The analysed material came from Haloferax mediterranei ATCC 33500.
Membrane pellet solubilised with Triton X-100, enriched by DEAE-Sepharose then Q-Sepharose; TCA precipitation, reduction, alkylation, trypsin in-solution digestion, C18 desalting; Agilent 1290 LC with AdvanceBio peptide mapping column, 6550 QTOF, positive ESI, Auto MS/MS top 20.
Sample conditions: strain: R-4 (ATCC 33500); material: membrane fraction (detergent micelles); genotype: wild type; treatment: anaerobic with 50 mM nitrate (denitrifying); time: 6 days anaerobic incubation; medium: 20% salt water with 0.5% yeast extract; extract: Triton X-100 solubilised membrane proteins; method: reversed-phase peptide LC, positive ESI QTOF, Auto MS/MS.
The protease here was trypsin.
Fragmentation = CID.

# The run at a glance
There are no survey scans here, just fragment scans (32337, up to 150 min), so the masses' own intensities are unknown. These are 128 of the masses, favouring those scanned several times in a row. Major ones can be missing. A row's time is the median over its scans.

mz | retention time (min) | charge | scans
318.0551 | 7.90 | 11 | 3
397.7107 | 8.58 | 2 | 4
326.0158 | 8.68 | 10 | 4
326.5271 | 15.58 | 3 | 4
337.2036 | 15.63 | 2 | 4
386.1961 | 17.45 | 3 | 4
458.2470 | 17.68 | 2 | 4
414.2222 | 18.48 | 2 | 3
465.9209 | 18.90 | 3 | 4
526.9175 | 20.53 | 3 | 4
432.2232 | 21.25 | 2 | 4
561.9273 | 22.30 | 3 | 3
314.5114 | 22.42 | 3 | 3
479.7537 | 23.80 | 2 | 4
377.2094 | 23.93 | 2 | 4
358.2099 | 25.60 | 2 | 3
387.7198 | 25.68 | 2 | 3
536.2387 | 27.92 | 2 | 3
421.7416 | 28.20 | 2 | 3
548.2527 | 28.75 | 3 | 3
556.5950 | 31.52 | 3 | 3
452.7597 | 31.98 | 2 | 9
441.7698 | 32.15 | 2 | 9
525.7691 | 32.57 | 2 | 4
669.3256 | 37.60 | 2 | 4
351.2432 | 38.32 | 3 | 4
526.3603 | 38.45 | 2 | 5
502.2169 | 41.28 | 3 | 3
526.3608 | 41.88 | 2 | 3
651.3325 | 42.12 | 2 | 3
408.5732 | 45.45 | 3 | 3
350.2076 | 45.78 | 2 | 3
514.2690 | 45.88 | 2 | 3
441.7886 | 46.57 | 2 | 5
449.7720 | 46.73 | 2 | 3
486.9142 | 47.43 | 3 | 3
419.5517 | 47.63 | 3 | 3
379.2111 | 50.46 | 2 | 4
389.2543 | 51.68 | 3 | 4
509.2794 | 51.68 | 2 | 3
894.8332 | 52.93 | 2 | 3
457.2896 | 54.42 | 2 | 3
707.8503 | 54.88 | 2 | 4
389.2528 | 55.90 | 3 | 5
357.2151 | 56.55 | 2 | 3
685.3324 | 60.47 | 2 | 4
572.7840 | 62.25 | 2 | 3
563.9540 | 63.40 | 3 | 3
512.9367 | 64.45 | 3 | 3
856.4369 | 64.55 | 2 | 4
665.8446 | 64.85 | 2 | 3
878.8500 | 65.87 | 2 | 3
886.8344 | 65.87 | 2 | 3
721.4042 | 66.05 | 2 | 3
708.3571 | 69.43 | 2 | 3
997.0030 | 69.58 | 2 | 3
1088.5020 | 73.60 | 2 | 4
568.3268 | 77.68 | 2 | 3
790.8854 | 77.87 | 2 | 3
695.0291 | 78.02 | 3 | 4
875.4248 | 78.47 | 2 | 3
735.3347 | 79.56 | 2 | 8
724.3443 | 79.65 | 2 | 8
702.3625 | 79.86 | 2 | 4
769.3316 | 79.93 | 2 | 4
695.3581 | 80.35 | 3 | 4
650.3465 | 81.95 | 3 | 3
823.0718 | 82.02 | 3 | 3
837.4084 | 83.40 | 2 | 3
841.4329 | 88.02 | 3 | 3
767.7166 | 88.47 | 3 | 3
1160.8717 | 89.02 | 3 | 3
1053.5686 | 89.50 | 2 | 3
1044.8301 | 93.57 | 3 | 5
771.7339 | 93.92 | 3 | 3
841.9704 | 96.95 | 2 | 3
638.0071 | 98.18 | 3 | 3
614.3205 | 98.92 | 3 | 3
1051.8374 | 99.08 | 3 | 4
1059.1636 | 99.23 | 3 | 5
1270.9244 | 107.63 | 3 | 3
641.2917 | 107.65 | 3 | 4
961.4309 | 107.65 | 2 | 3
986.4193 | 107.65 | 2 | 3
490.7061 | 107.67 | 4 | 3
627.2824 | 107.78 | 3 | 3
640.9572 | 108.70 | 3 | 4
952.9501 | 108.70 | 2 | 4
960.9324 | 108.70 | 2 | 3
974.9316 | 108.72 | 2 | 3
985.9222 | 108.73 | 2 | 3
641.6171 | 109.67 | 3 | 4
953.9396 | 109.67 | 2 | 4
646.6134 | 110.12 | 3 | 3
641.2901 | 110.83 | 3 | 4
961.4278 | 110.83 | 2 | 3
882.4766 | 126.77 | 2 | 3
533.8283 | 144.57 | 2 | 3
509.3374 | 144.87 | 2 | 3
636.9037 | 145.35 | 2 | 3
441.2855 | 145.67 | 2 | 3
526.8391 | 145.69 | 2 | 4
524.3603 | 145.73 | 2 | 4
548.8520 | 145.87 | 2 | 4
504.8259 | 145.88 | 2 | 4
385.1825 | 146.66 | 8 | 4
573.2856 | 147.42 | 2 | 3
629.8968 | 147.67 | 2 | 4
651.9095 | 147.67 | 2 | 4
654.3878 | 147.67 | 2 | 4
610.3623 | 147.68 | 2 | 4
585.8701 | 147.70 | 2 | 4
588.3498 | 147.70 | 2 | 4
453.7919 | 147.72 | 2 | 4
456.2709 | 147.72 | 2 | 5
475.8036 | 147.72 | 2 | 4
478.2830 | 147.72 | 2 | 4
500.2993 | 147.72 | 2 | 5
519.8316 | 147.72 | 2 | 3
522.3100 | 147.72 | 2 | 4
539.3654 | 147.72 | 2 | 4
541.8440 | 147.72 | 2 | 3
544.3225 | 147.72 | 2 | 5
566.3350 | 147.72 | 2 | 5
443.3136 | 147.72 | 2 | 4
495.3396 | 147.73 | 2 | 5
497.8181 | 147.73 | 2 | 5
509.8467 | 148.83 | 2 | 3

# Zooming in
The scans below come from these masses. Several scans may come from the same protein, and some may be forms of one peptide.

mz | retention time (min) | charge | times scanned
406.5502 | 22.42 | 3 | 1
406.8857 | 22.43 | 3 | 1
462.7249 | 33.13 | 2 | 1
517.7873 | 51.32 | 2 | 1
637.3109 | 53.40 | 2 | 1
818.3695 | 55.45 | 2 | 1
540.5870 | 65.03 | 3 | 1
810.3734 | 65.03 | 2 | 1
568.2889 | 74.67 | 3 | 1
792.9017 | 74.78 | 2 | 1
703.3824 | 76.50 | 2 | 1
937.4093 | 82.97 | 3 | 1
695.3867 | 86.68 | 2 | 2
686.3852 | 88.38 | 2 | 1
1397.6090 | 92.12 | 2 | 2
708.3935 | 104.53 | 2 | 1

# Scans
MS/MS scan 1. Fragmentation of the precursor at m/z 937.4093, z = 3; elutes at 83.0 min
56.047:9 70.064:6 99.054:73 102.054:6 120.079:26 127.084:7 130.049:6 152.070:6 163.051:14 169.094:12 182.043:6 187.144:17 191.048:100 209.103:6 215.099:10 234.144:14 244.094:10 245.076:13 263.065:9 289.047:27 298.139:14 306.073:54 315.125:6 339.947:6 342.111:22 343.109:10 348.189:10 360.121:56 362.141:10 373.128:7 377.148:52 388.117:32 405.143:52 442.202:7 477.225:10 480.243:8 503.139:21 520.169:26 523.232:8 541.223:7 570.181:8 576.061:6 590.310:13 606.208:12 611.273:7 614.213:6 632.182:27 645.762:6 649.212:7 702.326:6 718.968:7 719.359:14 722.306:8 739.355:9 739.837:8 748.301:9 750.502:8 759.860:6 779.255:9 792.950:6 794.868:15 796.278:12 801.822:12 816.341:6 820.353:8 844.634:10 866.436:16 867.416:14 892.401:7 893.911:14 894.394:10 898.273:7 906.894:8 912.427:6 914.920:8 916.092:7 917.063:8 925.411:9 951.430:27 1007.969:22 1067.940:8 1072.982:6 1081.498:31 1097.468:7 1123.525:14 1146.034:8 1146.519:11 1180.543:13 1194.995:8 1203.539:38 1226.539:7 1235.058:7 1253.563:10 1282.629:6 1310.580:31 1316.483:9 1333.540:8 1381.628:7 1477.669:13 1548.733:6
Candidate: (+43.01)-M(+15.99)DVDEFIDTHAPAEGGEAFELENSK (confidence 0.90)
From: AIM24 family protein (HFX_1448, I3R4J6)
Peak labels: 234.144 (y(2)); 348.189 (y(3)); 477.225 (y(4)); 590.310 (y(5)); 719.359 (y(6)); 866.436 (y(7)); 1123.525 (y(10)); 1180.543 (y(11)); 1477.669 (y(14)); 739.355 (y(14)++); 1548.733 (y(15)); 893.911 (y(17)++); 951.430 (y(18)++); 1007.969 (y(19)++); 1081.498 (y(20)++); 1146.034 (y(21)++); 1203.539 (y(22)++); 1310.580 (y(24)++); 191.048 (b(1)); 306.073 (b(2)); 405.143 (b(3)); 520.169 (b(4)); 649.212 (b(5)); 796.278 (b(6)); 1333.540 (b(11)); 702.326 (y(6)-NH3); 1072.982 (y(20)-NH3++); 163.051 (a(1)); 377.148 (a(3)); 209.103 (int. HA); 244.094 (int. EN); 245.076 (int. DE); 298.139 (int. PAE); 541.223 (int. PAEGGE); 70.064 (imm P); 102.054 (imm E); 120.079 (imm F)

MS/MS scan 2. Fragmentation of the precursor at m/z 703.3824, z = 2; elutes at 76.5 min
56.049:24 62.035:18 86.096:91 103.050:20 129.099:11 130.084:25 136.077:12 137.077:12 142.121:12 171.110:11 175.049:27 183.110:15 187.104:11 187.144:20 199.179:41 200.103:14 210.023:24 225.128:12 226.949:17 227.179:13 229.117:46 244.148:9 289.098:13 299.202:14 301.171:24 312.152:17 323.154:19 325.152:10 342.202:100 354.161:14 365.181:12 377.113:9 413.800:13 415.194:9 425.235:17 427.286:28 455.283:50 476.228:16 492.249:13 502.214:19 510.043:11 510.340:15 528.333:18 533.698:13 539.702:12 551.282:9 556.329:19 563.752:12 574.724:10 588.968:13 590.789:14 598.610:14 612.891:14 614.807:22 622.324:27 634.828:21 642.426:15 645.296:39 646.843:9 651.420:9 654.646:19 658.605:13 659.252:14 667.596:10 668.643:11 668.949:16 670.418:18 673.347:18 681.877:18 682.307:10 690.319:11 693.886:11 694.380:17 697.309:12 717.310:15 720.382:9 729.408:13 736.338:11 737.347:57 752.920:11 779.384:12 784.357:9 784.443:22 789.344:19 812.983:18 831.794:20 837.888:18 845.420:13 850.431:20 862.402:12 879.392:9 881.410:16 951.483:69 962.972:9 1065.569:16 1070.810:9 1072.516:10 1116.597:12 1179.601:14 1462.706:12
Candidate: LLDITLDGSIM(+15.99)AK (confidence 0.99)
From: AIM24 family protein (HFX_1448, I3R4J6)
Peak labels: 365.181 (y(3)); 622.324 (y(6)); 737.347 (y(7)); 850.431 (y(8)); 951.483 (y(9)); 1179.601 (y(11)); 646.843 (y(12)++); 227.179 (b(2)); 342.202 (b(3)); 455.283 (b(4)); 556.329 (b(5)); 784.443 (b(7)); 673.347 (y(7)-CH4SO); 651.420 (b(6)-H2O); 199.179 (a(2)); 694.380 (parent-H2O++); 86.096 (imm L/I)

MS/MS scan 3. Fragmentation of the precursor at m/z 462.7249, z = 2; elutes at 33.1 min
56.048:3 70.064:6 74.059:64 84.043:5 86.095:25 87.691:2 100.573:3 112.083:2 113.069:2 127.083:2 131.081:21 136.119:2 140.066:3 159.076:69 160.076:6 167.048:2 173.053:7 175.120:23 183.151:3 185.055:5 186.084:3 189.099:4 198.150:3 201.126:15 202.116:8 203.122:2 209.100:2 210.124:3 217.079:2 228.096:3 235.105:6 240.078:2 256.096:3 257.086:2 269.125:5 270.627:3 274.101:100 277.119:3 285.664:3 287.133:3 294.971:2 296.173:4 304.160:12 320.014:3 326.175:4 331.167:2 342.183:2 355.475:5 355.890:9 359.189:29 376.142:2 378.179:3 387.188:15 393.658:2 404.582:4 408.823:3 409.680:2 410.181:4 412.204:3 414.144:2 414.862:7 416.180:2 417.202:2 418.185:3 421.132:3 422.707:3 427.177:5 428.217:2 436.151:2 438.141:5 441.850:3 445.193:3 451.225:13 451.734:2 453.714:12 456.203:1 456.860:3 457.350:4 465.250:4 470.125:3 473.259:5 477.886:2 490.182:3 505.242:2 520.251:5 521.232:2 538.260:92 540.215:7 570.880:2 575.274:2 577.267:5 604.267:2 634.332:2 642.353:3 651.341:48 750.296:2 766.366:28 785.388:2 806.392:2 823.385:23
Candidate: TGDISFER (confidence 0.99)
From: AIM24 family protein (HFX_1448, I3R4J6)
Peak labels: 175.120 (y(1)); 304.160 (y(2)); 451.225 (y(3)); 538.260 (y(4)); 651.341 (y(5)); 326.175 (y(5)++); 766.366 (y(6)); 823.385 (y(7)); 412.204 (y(7)++); 159.076 (b(2)); 274.101 (b(3)); 387.188 (b(4)); 287.133 (y(2)-NH3); 520.251 (y(4)-H2O); 521.232 (y(4)-NH3); 256.096 (b(3)-H2O); 456.203 (b(5)-H2O); 74.059 (a(1)); 131.081 (a(2)); 359.189 (a(4)); 453.714 (parent-H2O++); 173.053 (int. GD); 235.105 (int. SF); 277.119 (int. FE); 84.043 (imm E-H2O); 86.095 (imm L/I)

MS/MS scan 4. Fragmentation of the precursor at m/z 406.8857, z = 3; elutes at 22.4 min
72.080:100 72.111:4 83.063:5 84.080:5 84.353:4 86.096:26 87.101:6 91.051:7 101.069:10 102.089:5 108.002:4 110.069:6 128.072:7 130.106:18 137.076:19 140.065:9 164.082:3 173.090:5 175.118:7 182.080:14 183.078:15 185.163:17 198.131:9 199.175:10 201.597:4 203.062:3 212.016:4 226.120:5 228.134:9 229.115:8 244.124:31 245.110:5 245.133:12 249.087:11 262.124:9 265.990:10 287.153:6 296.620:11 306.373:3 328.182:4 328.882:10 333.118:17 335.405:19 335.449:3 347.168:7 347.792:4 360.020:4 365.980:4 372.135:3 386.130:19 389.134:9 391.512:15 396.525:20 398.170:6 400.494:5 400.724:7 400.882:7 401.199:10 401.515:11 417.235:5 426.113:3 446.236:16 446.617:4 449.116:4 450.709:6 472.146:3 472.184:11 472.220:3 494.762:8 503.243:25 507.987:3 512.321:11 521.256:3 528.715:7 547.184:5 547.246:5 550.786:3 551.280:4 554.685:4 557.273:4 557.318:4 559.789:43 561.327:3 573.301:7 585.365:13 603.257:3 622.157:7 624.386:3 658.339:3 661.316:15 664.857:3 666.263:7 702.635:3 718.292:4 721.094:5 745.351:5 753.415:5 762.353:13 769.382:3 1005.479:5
Candidate: VIDKTDEELR picked at isotope +1 (confidence 0.99)
From: DNA-directed RNA polymerase subunit Rpo11 (rpoL, I3R3E6)
Peak labels: 175.118 (y(1)); 661.316 (y(5)); 762.353 (y(6)); 1005.479 (y(8)); 503.243 (y(8)++); 559.789 (y(9)++); 328.182 (b(3)); 557.318 (b(5)); 401.199 (b(7)++); 745.351 (y(6)-NH3); 550.786 (y(9)-H2O++); 551.280 (y(9)-NH3++); 185.163 (a(2)); 400.882 (parent-NH3+++); 72.080 (imm V); 84.080 (imm K-NH3); 86.096 (imm L/I)

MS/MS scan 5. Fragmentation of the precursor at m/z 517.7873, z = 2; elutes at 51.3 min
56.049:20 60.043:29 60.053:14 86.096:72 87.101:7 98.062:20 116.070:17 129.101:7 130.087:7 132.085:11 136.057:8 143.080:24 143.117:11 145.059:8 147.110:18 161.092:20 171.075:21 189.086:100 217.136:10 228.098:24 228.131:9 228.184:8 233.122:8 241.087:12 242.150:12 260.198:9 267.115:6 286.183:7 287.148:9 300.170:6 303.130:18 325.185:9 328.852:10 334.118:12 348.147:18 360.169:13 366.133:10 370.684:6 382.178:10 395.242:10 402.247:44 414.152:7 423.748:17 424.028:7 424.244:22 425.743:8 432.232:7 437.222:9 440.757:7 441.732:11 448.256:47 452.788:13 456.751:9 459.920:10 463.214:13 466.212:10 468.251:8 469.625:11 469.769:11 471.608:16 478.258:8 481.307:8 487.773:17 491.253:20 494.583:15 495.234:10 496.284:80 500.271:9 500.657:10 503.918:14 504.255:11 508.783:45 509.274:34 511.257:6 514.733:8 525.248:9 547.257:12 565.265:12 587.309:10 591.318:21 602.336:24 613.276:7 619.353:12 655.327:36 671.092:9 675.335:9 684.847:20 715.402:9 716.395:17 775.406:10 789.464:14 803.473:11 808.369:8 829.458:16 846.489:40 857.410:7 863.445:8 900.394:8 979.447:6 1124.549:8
Candidate: STGGLK(+43.01)GMLK (confidence 0.90)
From: AIM24 family protein (HFX_1448, I3R4J6)
Peak labels: 147.110 (y(1)); 260.198 (y(2)); 448.256 (y(4)); 619.353 (y(5)); 789.464 (y(7)); 395.242 (y(7)++); 846.489 (y(8)); 423.748 (y(8)++); 189.086 (b(2)); 303.130 (b(4)); 587.309 (b(6)); 129.101 (y(1)-H2O); 130.087 (y(1)-NH3); 602.336 (y(5)-NH3); 829.458 (y(8)-NH3); 171.075 (b(2)-H2O); 228.098 (b(3)-H2O); 161.092 (a(2)); 508.783 (parent-H2O++); 509.274 (parent-NH3++); 360.169 (int. K(+43.01)GM); 86.096 (imm L/I)

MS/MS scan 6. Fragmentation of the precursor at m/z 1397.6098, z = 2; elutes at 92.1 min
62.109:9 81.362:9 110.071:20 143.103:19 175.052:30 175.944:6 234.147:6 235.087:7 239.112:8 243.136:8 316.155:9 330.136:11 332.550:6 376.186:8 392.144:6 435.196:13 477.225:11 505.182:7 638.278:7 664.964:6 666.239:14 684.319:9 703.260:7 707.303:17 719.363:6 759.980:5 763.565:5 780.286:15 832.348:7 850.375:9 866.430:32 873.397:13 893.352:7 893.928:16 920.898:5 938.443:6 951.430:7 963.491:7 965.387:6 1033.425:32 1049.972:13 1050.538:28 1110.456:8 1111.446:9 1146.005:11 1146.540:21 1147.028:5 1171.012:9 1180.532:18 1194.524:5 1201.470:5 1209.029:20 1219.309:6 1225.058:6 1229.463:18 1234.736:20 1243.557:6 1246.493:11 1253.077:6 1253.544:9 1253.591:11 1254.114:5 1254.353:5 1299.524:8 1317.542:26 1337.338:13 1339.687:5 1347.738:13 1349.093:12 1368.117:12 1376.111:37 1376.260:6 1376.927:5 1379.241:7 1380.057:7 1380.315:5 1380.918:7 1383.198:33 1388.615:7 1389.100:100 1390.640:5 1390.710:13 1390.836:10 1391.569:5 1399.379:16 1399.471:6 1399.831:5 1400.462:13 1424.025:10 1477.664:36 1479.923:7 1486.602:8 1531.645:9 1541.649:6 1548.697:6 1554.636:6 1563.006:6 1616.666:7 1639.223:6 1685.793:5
Against scan 1, the neutral mass is about 16.00 Da lighter. Recurring here: that scan's y(2), y(4), y(6), y(7), y(11), y(14), y(17)++ and y(18)++. Shifted by that mass: scan 1's b(1) to 175.052, b(6) to 780.286, b(11) to 1317.542.
Candidate: (+43.01)-MDVDEFIDTHAPAEGGEAFELENSK (confidence 0.80)
From: AIM24 family protein (HFX_1448, I3R4J6), if the peptide is right
Peak labels: 234.147 (y(2)); 477.225 (y(4)); 719.363 (y(6)); 866.430 (y(7)); 1180.532 (y(11)); 1477.664 (y(14)); 1548.697 (y(15)); 1685.793 (y(16)); 893.928 (y(17)++); 951.430 (y(18)++); 1146.005 (y(21)++); 1253.077 (y(23)++); 175.052 (b(1)); 780.286 (b(6)); 1246.493 (b(10)); 1317.542 (b(11)); 1194.524 (y(22)-H2O++); 1299.524 (b(11)-H2O); 1388.615 (parent-H2O++); 1389.100 (parent-NH3++); 376.186 (int. FID); 392.144 (int. DEF); 110.071 (imm H)

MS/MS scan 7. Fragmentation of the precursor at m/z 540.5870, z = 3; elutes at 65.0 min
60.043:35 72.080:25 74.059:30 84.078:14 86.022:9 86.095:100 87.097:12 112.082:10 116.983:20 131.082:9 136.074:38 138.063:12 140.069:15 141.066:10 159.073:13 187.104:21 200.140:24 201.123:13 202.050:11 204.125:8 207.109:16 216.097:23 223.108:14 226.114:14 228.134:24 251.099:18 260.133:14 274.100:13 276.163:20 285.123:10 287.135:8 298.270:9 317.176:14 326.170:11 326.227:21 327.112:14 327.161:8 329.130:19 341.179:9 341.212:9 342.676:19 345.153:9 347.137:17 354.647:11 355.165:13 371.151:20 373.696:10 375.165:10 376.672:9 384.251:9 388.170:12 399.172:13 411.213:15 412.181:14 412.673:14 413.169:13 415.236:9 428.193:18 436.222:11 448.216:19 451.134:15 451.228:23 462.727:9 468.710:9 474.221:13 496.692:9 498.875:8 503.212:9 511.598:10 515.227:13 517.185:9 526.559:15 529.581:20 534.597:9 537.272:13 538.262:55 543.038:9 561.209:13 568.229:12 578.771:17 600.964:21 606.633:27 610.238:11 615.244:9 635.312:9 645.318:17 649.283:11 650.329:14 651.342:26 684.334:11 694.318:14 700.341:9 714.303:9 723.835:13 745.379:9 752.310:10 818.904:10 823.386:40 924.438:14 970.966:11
Relative to scan 3, the neutral mass is about 695.30 Da heavier. The peaks in common include scan 3's y(3), y(4), y(5), y(5)++ and y(7).
Candidate: AGSMVSYTGDISFER (confidence 0.99)
From: AIM24 family protein (HFX_1448, I3R4J6)
Peak labels: 451.228 (y(3)); 226.114 (y(3)++); 538.262 (y(4)); 651.342 (y(5)); 326.170 (y(5)++); 823.386 (y(7)); 924.438 (y(8)); 462.727 (y(8)++); 216.097 (b(3)); 347.137 (b(4)); 287.135 (y(2)-NH3); 317.176 (y(5)-H2O++); 578.771 (y(10)-H2O++); 694.318 (y(12)-NH3++); 329.130 (b(4)-H2O); 428.193 (b(5)-H2O); 515.227 (b(6)-H2O); 274.100 (int. TGD); 60.043 (imm S); 72.080 (imm V); 74.059 (imm T); 86.095 (imm L/I); 136.074 (imm Y); 87.097 (imm L/I isotope)

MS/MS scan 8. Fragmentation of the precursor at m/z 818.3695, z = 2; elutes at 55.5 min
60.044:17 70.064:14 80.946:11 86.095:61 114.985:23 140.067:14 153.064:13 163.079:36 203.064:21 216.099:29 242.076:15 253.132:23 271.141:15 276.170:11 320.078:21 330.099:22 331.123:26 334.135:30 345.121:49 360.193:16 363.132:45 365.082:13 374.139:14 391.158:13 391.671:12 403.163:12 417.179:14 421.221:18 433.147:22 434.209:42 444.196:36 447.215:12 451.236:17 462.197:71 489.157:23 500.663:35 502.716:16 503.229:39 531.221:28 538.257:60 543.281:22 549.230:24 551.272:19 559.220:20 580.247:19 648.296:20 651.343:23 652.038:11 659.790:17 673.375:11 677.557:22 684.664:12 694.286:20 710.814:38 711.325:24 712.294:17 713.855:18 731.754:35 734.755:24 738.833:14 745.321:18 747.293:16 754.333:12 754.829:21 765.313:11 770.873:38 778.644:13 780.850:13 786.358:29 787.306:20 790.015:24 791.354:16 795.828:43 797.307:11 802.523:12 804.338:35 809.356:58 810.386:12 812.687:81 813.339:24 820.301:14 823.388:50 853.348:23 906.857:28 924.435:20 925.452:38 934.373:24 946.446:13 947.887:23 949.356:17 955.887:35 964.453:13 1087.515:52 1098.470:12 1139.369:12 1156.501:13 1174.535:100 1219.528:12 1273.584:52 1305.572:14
Compared with scan 7, this peptide measures about 15.99 Da heavier. Shared peaks include that scan's b(3), y(4), y(5), y(7) and y(8). Moved by the same mass: that scan's b(4) to 363.132.
Candidate: AGSM(+15.99)VSYTGDISFER (confidence 0.99)
From: AIM24 family protein (HFX_1448, I3R4J6)
Peak labels: 538.257 (y(4)); 651.343 (y(5)); 823.388 (y(7)); 924.435 (y(8)); 1087.515 (y(9)); 1174.535 (y(10)); 1273.584 (y(11)); 710.814 (y(12)++); 754.333 (y(13)++); 216.099 (b(3)); 363.132 (b(4)); 462.197 (b(5)); 549.230 (b(6)); 712.294 (b(7)); 813.339 (b(8)); 1098.470 (b(11)); 1156.501 (y(10)-H2O); 745.321 (y(13)-H2O++); 345.121 (b(4)-H2O); 531.221 (b(6)-H2O); 648.296 (b(7)-CH4SO); 694.286 (b(7)-H2O); 809.356 (parent-H2O++); 60.044 (imm S); 86.095 (imm L/I); 754.829 (y(13)++ isotope)

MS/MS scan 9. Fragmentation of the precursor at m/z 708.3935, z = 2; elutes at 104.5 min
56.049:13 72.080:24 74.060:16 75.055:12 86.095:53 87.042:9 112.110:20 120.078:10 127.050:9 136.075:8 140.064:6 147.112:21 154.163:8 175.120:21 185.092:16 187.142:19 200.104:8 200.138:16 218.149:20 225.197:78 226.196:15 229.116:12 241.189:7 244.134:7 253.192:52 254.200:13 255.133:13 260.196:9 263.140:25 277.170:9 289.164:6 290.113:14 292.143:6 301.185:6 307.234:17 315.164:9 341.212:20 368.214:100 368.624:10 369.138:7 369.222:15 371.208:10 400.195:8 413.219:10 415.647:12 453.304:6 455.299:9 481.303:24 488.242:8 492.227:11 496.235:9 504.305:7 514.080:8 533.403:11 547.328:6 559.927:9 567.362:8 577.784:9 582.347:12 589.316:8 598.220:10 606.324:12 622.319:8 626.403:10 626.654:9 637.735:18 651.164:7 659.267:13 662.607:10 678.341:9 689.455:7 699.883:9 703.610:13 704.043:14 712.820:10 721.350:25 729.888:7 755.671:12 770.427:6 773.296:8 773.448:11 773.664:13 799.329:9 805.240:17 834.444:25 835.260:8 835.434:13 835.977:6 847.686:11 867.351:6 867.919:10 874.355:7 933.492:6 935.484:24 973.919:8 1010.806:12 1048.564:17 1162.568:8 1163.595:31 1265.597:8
Candidate: (+26.02)-LLDITLDGSIMAK (confidence 0.85)
From: AIM24 family protein (HFX_1448, I3R4J6)
Peak labels: 147.112 (y(1)); 218.149 (y(2)); 606.324 (y(6)); 721.350 (y(7)); 834.444 (y(8)); 935.484 (y(9)); 1048.564 (y(10)); 1163.595 (y(11)); 253.192 (b(2)); 368.214 (b(3)); 481.303 (b(4)); 582.347 (b(5)); 200.138 (y(2)-H2O); 225.197 (a(2)); 453.304 (a(4)); 699.883 (parent-NH3++); 74.060 (imm T); 86.095 (imm L/I)

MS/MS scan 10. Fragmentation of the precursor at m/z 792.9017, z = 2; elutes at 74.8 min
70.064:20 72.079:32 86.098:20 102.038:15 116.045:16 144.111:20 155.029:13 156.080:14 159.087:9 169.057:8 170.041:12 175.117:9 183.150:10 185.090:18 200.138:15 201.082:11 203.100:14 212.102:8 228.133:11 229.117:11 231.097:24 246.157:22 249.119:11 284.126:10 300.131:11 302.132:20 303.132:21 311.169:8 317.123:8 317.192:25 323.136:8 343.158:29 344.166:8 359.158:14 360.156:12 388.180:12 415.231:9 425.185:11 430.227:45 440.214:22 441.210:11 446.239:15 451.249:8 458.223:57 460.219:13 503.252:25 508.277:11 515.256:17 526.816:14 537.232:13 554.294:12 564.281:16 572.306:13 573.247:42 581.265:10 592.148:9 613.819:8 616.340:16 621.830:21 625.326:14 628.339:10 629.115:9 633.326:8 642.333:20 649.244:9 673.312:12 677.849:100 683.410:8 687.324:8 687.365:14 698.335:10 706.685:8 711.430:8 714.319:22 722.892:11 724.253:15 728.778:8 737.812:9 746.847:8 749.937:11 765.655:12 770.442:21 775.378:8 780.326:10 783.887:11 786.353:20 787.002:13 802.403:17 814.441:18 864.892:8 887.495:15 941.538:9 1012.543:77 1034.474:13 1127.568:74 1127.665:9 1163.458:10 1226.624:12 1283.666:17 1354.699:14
Candidate: TEAGVDPLDALGEAAR (confidence 0.99)
From: DNA-directed RNA polymerase subunit Rpo11 (rpoL, I3R3E6)
Peak labels: 175.117 (y(1)); 246.157 (y(2)); 317.192 (y(3)); 446.239 (y(4)); 503.252 (y(5)); 616.340 (y(6)); 687.365 (y(7)); 802.403 (y(8)); 1012.543 (y(10)); 1127.568 (y(11)); 564.281 (y(11)++); 1226.624 (y(12)); 613.819 (y(12)++); 1283.666 (y(13)); 642.333 (y(13)++); 1354.699 (y(14)); 677.849 (y(14)++); 231.097 (b(2)); 302.132 (b(3)); 359.158 (b(4)); 458.223 (b(5)); 573.247 (b(6)); 633.326 (y(13)-H2O++); 284.126 (b(3)-H2O); 440.214 (b(5)-H2O); 203.100 (a(2)); 430.227 (a(5)); 783.887 (parent-H2O++); 228.133 (int. AGV); 229.117 (int. LD); 343.158 (int. AGVD); 70.064 (imm P); 72.079 (imm V); 86.098 (imm L/I)

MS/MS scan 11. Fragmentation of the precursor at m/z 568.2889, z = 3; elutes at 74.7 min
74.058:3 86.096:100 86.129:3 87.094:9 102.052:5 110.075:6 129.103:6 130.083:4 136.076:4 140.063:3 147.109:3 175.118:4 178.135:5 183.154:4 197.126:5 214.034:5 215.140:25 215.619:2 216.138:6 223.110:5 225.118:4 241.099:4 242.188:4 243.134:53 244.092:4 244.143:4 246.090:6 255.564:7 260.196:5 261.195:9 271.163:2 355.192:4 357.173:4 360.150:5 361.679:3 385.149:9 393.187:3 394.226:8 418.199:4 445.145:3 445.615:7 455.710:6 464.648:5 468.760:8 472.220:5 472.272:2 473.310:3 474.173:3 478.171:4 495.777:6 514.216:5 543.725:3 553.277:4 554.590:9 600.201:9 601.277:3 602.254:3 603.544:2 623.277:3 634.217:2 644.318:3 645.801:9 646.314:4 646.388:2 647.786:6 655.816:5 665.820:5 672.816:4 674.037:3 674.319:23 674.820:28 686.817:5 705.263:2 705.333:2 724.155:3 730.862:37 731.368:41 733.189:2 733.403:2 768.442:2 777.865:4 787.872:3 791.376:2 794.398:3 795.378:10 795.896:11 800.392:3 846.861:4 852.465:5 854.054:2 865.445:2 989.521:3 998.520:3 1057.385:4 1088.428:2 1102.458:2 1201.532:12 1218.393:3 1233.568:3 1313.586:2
Candidate: IEIGGEDHTFMNVLK (confidence 0.98)
From: DNA-directed RNA polymerase subunit Rpo11 (rpoL, I3R3E6)
Peak labels: 260.196 (y(2)); 473.310 (y(4)); 852.465 (y(7)); 989.521 (y(8)); 645.801 (y(11)++); 674.319 (y(12)++); 730.862 (y(13)++); 795.378 (y(14)++); 243.134 (b(2)); 129.103 (y(1)-H2O); 242.188 (y(2)-H2O); 215.140 (a(2)); 244.092 (int. GGE); 357.173 (int. EIGG); 86.096 (imm L/I); 674.820 (y(12)++ isotope); 731.368 (y(13)++ isotope)

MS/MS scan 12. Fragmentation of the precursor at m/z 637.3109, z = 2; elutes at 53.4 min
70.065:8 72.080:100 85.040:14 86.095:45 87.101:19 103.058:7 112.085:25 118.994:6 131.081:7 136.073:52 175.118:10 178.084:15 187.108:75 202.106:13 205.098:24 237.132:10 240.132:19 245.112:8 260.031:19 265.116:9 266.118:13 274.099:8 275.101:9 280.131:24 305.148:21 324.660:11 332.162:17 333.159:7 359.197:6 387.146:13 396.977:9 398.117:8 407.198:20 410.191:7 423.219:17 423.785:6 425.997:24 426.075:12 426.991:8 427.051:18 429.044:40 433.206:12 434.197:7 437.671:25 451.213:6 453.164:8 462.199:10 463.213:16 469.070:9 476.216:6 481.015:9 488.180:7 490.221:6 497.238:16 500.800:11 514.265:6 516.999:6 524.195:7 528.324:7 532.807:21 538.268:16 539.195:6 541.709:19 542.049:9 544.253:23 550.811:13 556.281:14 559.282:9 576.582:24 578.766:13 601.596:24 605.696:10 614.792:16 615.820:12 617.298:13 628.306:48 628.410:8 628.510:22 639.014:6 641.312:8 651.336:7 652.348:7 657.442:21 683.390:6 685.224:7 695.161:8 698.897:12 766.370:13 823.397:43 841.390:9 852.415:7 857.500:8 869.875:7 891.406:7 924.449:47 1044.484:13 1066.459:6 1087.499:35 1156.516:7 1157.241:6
Against scan 7, this peptide measures about 346.13 Da lighter. Recurring here: scan 7's y(4), y(5) and y(8).
Candidate: VSYTGDISFER (confidence 0.99)
From: AIM24 family protein (HFX_1448, I3R4J6)
Peak labels: 175.118 (y(1)); 538.268 (y(4)); 651.336 (y(5)); 766.370 (y(6)); 924.449 (y(8)); 1087.499 (y(9)); 544.253 (y(9)++); 187.108 (b(2)); 451.213 (b(4)); 823.397 (b(8)); 434.197 (y(3)-NH3); 1156.516 (y(10)-H2O); 578.766 (y(10)-H2O++); 332.162 (b(3)-H2O); 433.206 (b(4)-H2O); 490.221 (b(5)-H2O); 423.219 (a(4)); 628.306 (parent-H2O++); 463.213 (int. DISF); 72.080 (imm V); 86.095 (imm L/I); 112.085 (imm R-NH3); 136.073 (imm Y)

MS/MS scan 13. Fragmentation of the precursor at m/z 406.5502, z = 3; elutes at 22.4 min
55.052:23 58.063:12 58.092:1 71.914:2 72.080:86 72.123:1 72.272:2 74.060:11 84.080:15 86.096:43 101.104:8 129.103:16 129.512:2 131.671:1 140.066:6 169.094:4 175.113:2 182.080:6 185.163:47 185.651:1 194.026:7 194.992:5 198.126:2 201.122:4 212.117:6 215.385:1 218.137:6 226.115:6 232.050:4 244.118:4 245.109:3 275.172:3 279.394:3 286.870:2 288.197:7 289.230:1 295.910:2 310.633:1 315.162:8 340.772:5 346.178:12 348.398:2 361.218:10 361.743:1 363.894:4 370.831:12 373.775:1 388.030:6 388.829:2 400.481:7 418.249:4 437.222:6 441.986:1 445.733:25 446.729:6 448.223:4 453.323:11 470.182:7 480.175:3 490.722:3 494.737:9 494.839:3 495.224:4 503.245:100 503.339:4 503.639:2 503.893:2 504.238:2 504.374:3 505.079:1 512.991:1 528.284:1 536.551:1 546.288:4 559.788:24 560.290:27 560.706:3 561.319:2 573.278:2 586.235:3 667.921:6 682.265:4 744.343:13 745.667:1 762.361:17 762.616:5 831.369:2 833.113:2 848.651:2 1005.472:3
Candidate: VIDKTDEELR (confidence 0.75)
From: DNA-directed RNA polymerase subunit Rpo11 (rpoL, I3R3E6), if the peptide is right
Peak labels: 546.288 (y(4)); 762.361 (y(6)); 445.733 (y(7)++); 503.245 (y(8)++); 559.788 (y(9)++); 744.343 (y(6)-H2O); 437.222 (y(7)-NH3++); 494.737 (y(8)-NH3++); 185.163 (a(2)); 72.080 (imm V); 74.060 (imm T); 84.080 (imm K-NH3); 86.096 (imm L/I); 560.290 (y(9)++ isotope)

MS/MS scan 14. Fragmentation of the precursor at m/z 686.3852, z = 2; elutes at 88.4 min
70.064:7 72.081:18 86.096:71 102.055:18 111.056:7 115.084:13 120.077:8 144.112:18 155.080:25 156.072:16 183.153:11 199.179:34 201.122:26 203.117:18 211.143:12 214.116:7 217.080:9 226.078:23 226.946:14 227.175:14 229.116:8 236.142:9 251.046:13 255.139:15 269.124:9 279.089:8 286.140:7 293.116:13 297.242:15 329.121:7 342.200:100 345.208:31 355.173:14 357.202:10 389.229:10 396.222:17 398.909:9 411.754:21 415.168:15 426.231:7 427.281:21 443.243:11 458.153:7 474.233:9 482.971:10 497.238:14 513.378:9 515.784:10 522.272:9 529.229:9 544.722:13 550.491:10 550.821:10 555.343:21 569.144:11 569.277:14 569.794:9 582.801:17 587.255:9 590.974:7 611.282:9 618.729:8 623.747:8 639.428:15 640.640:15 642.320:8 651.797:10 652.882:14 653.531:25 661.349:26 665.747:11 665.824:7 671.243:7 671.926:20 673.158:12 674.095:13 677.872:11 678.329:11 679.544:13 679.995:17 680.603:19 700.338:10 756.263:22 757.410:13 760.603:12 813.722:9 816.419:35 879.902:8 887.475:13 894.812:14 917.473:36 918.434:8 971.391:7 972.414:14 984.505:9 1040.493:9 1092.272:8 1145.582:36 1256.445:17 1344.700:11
Candidate: LLDITLDGS(-18.01)IMAK (confidence 0.15) or LLDITLD(-18.01)GSIMAK (confidence 0.15)
The doubt is over which residue is modified.
From: AIM24 family protein (HFX_1448, I3R4J6), if the peptide is right
Peak labels (top candidate): 816.419 (y(8)); 917.473 (y(9)); 515.784 (y(10)++); 1145.582 (y(11)); 227.175 (b(2)); 342.200 (b(3)); 201.122 (y(2)-NH3); 199.179 (a(2)); 677.872 (parent-NH3++); 286.140 (int. LDG); 86.096 (imm L/I)

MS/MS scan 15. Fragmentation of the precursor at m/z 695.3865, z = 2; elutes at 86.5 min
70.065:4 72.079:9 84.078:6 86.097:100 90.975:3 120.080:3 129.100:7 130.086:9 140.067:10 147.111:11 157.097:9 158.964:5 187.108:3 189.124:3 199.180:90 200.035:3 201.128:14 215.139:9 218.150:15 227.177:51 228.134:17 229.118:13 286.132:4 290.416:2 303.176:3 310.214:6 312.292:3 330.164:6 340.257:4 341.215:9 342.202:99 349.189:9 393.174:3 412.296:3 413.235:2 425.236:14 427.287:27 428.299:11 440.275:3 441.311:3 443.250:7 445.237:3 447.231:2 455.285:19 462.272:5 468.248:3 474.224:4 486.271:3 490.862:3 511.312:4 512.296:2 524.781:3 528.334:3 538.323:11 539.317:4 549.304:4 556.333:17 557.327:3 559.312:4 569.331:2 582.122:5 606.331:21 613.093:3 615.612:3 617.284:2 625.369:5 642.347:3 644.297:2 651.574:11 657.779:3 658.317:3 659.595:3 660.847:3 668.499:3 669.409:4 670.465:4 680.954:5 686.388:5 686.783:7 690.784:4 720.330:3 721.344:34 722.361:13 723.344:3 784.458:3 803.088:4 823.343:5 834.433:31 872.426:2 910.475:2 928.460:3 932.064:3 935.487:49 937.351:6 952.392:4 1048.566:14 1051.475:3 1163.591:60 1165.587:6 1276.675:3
Compared with scan 2, this peptide measures about 15.99 Da lighter. Shared peaks include scan 2's b(2), b(3), b(4), b(5) and b(7). Moved by the same mass: scan 2's y(3) to 349.189, y(6) to 606.331, y(7) to 721.344, y(8) to 834.433, y(9) to 935.487.
Candidate: LLDITLDGSIMAK (confidence 0.99)
From: AIM24 family protein (HFX_1448, I3R4J6)
Peak labels: 147.111 (y(1)); 218.150 (y(2)); 349.189 (y(3)); 462.272 (y(4)); 549.304 (y(5)); 606.331 (y(6)); 721.344 (y(7)); 834.433 (y(8)); 935.487 (y(9)); 468.248 (y(9)++); 1048.566 (y(10)); 524.781 (y(10)++); 1163.591 (y(11)); 1276.675 (y(12)); 227.177 (b(2)); 342.202 (b(3)); 455.285 (b(4)); 556.333 (b(5)); 669.409 (b(6)); 784.458 (b(7)); 129.100 (y(1)-H2O); 130.086 (y(1)-NH3); 538.323 (b(5)-H2O); 910.475 (b(9)-H2O); 199.180 (a(2)); 427.287 (a(4)); 528.334 (a(5)); 686.388 (parent-H2O++); 215.139 (int. IT); 229.118 (int. LD); 330.164 (int. DIT); 443.250 (int. LDIT); 86.097 (imm L/I)

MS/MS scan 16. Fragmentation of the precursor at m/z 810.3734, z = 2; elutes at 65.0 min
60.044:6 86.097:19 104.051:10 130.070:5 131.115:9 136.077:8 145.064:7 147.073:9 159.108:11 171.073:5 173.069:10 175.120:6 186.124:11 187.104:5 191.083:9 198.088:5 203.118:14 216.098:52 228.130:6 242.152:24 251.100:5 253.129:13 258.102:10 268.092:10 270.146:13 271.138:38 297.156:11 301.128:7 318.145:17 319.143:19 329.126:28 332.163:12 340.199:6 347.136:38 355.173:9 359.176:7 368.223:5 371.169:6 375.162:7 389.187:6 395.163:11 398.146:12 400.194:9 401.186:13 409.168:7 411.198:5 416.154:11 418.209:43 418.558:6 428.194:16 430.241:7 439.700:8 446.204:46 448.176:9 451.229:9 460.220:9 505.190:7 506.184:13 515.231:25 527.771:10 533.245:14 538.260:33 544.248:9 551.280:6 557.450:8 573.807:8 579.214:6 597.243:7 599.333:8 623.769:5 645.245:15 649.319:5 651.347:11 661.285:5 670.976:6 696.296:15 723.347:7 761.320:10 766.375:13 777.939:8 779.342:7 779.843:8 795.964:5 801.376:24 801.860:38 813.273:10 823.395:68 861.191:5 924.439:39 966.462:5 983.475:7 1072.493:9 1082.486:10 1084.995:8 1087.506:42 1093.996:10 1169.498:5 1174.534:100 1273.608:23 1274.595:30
The same neutral mass as scan 7, in a different charge state and at about the same time. The peaks in common include that scan's b(3), b(4), y(3), y(4), y(5), y(7) and y(8).
Candidate: AGSMVSYTGDISFER (confidence 0.99)
From: AIM24 family protein (HFX_1448, I3R4J6)
Peak labels: 175.120 (y(1)); 451.229 (y(3)); 538.260 (y(4)); 651.347 (y(5)); 766.375 (y(6)); 823.395 (y(7)); 924.439 (y(8)); 1087.506 (y(9)); 544.248 (y(9)++); 1174.534 (y(10)); 1273.608 (y(11)); 216.098 (b(3)); 347.136 (b(4)); 446.204 (b(5)); 533.245 (b(6)); 696.296 (b(7)); 1082.486 (b(11)); 1169.498 (b(12)); 198.088 (b(3)-H2O); 329.126 (b(4)-H2O); 428.194 (b(5)-H2O); 515.231 (b(6)-H2O); 779.342 (b(8)-H2O); 319.143 (a(4)); 418.209 (a(5)); 801.376 (parent-H2O++); 801.860 (parent-NH3++); 318.145 (int. SMV); 60.044 (imm S); 86.097 (imm L/I); 104.051 (imm M); 136.077 (imm Y)

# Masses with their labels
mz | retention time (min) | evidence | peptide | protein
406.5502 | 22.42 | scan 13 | VIDKTDEELR (uncertain) | rpoL, if the peptide is right
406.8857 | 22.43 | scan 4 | VIDKTDEELR picked at isotope +1 | rpoL
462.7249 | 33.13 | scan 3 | TGDISFER | AIM24 family protein (I3R4J6)
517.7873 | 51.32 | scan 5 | STGGLK(+43.01)GMLK | AIM24 family protein (I3R4J6)
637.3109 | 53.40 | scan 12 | VSYTGDISFER | AIM24 family protein (I3R4J6)
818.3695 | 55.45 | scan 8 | AGSM(+15.99)VSYTGDISFER | AIM24 family protein (I3R4J6)
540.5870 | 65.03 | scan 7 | AGSMVSYTGDISFER | AIM24 family protein (I3R4J6)
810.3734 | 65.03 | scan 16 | AGSMVSYTGDISFER | AIM24 family protein (I3R4J6)
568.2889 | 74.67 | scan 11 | IEIGGEDHTFMNVLK | rpoL
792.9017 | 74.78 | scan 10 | TEAGVDPLDALGEAAR | rpoL
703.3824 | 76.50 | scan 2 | LLDITLDGSIM(+15.99)AK | AIM24 family protein (I3R4J6)
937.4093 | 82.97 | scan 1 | (+43.01)-M(+15.99)DVDEFIDTHAPAEGGEAFELENSK | AIM24 family protein (I3R4J6)
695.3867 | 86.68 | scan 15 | LLDITLDGSIMAK | AIM24 family protein (I3R4J6)
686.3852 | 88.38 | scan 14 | LLDITLDGS(-18.01)IMAK (only a guess) | AIM24 family protein (I3R4J6), if the peptide is right
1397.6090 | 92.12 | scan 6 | (+43.01)-MDVDEFIDTHAPAEGGEAFELENSK (uncertain) | AIM24 family protein (I3R4J6), if the peptide is right
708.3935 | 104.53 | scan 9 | (+26.02)-LLDITLDGSIMAK | AIM24 family protein (I3R4J6)

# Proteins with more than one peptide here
- Scans 1, 2, 3, 5, 7, 8, 9, 12, 15 and 16: 6 peptides of AIM24 family protein (HFX_1448, I3R4J6). These scans cover residues 1-53 and 55-64 of its 220 residues. Scans 6 and 14 may belong here too.
- Scans 4, 10 and 11: 3 peptides of DNA-directed RNA polymerase subunit Rpo11 (rpoL, I3R3E6). These scans cover residues 5-29 and 62-77 of its 96 residues. Scan 13 may belong here too.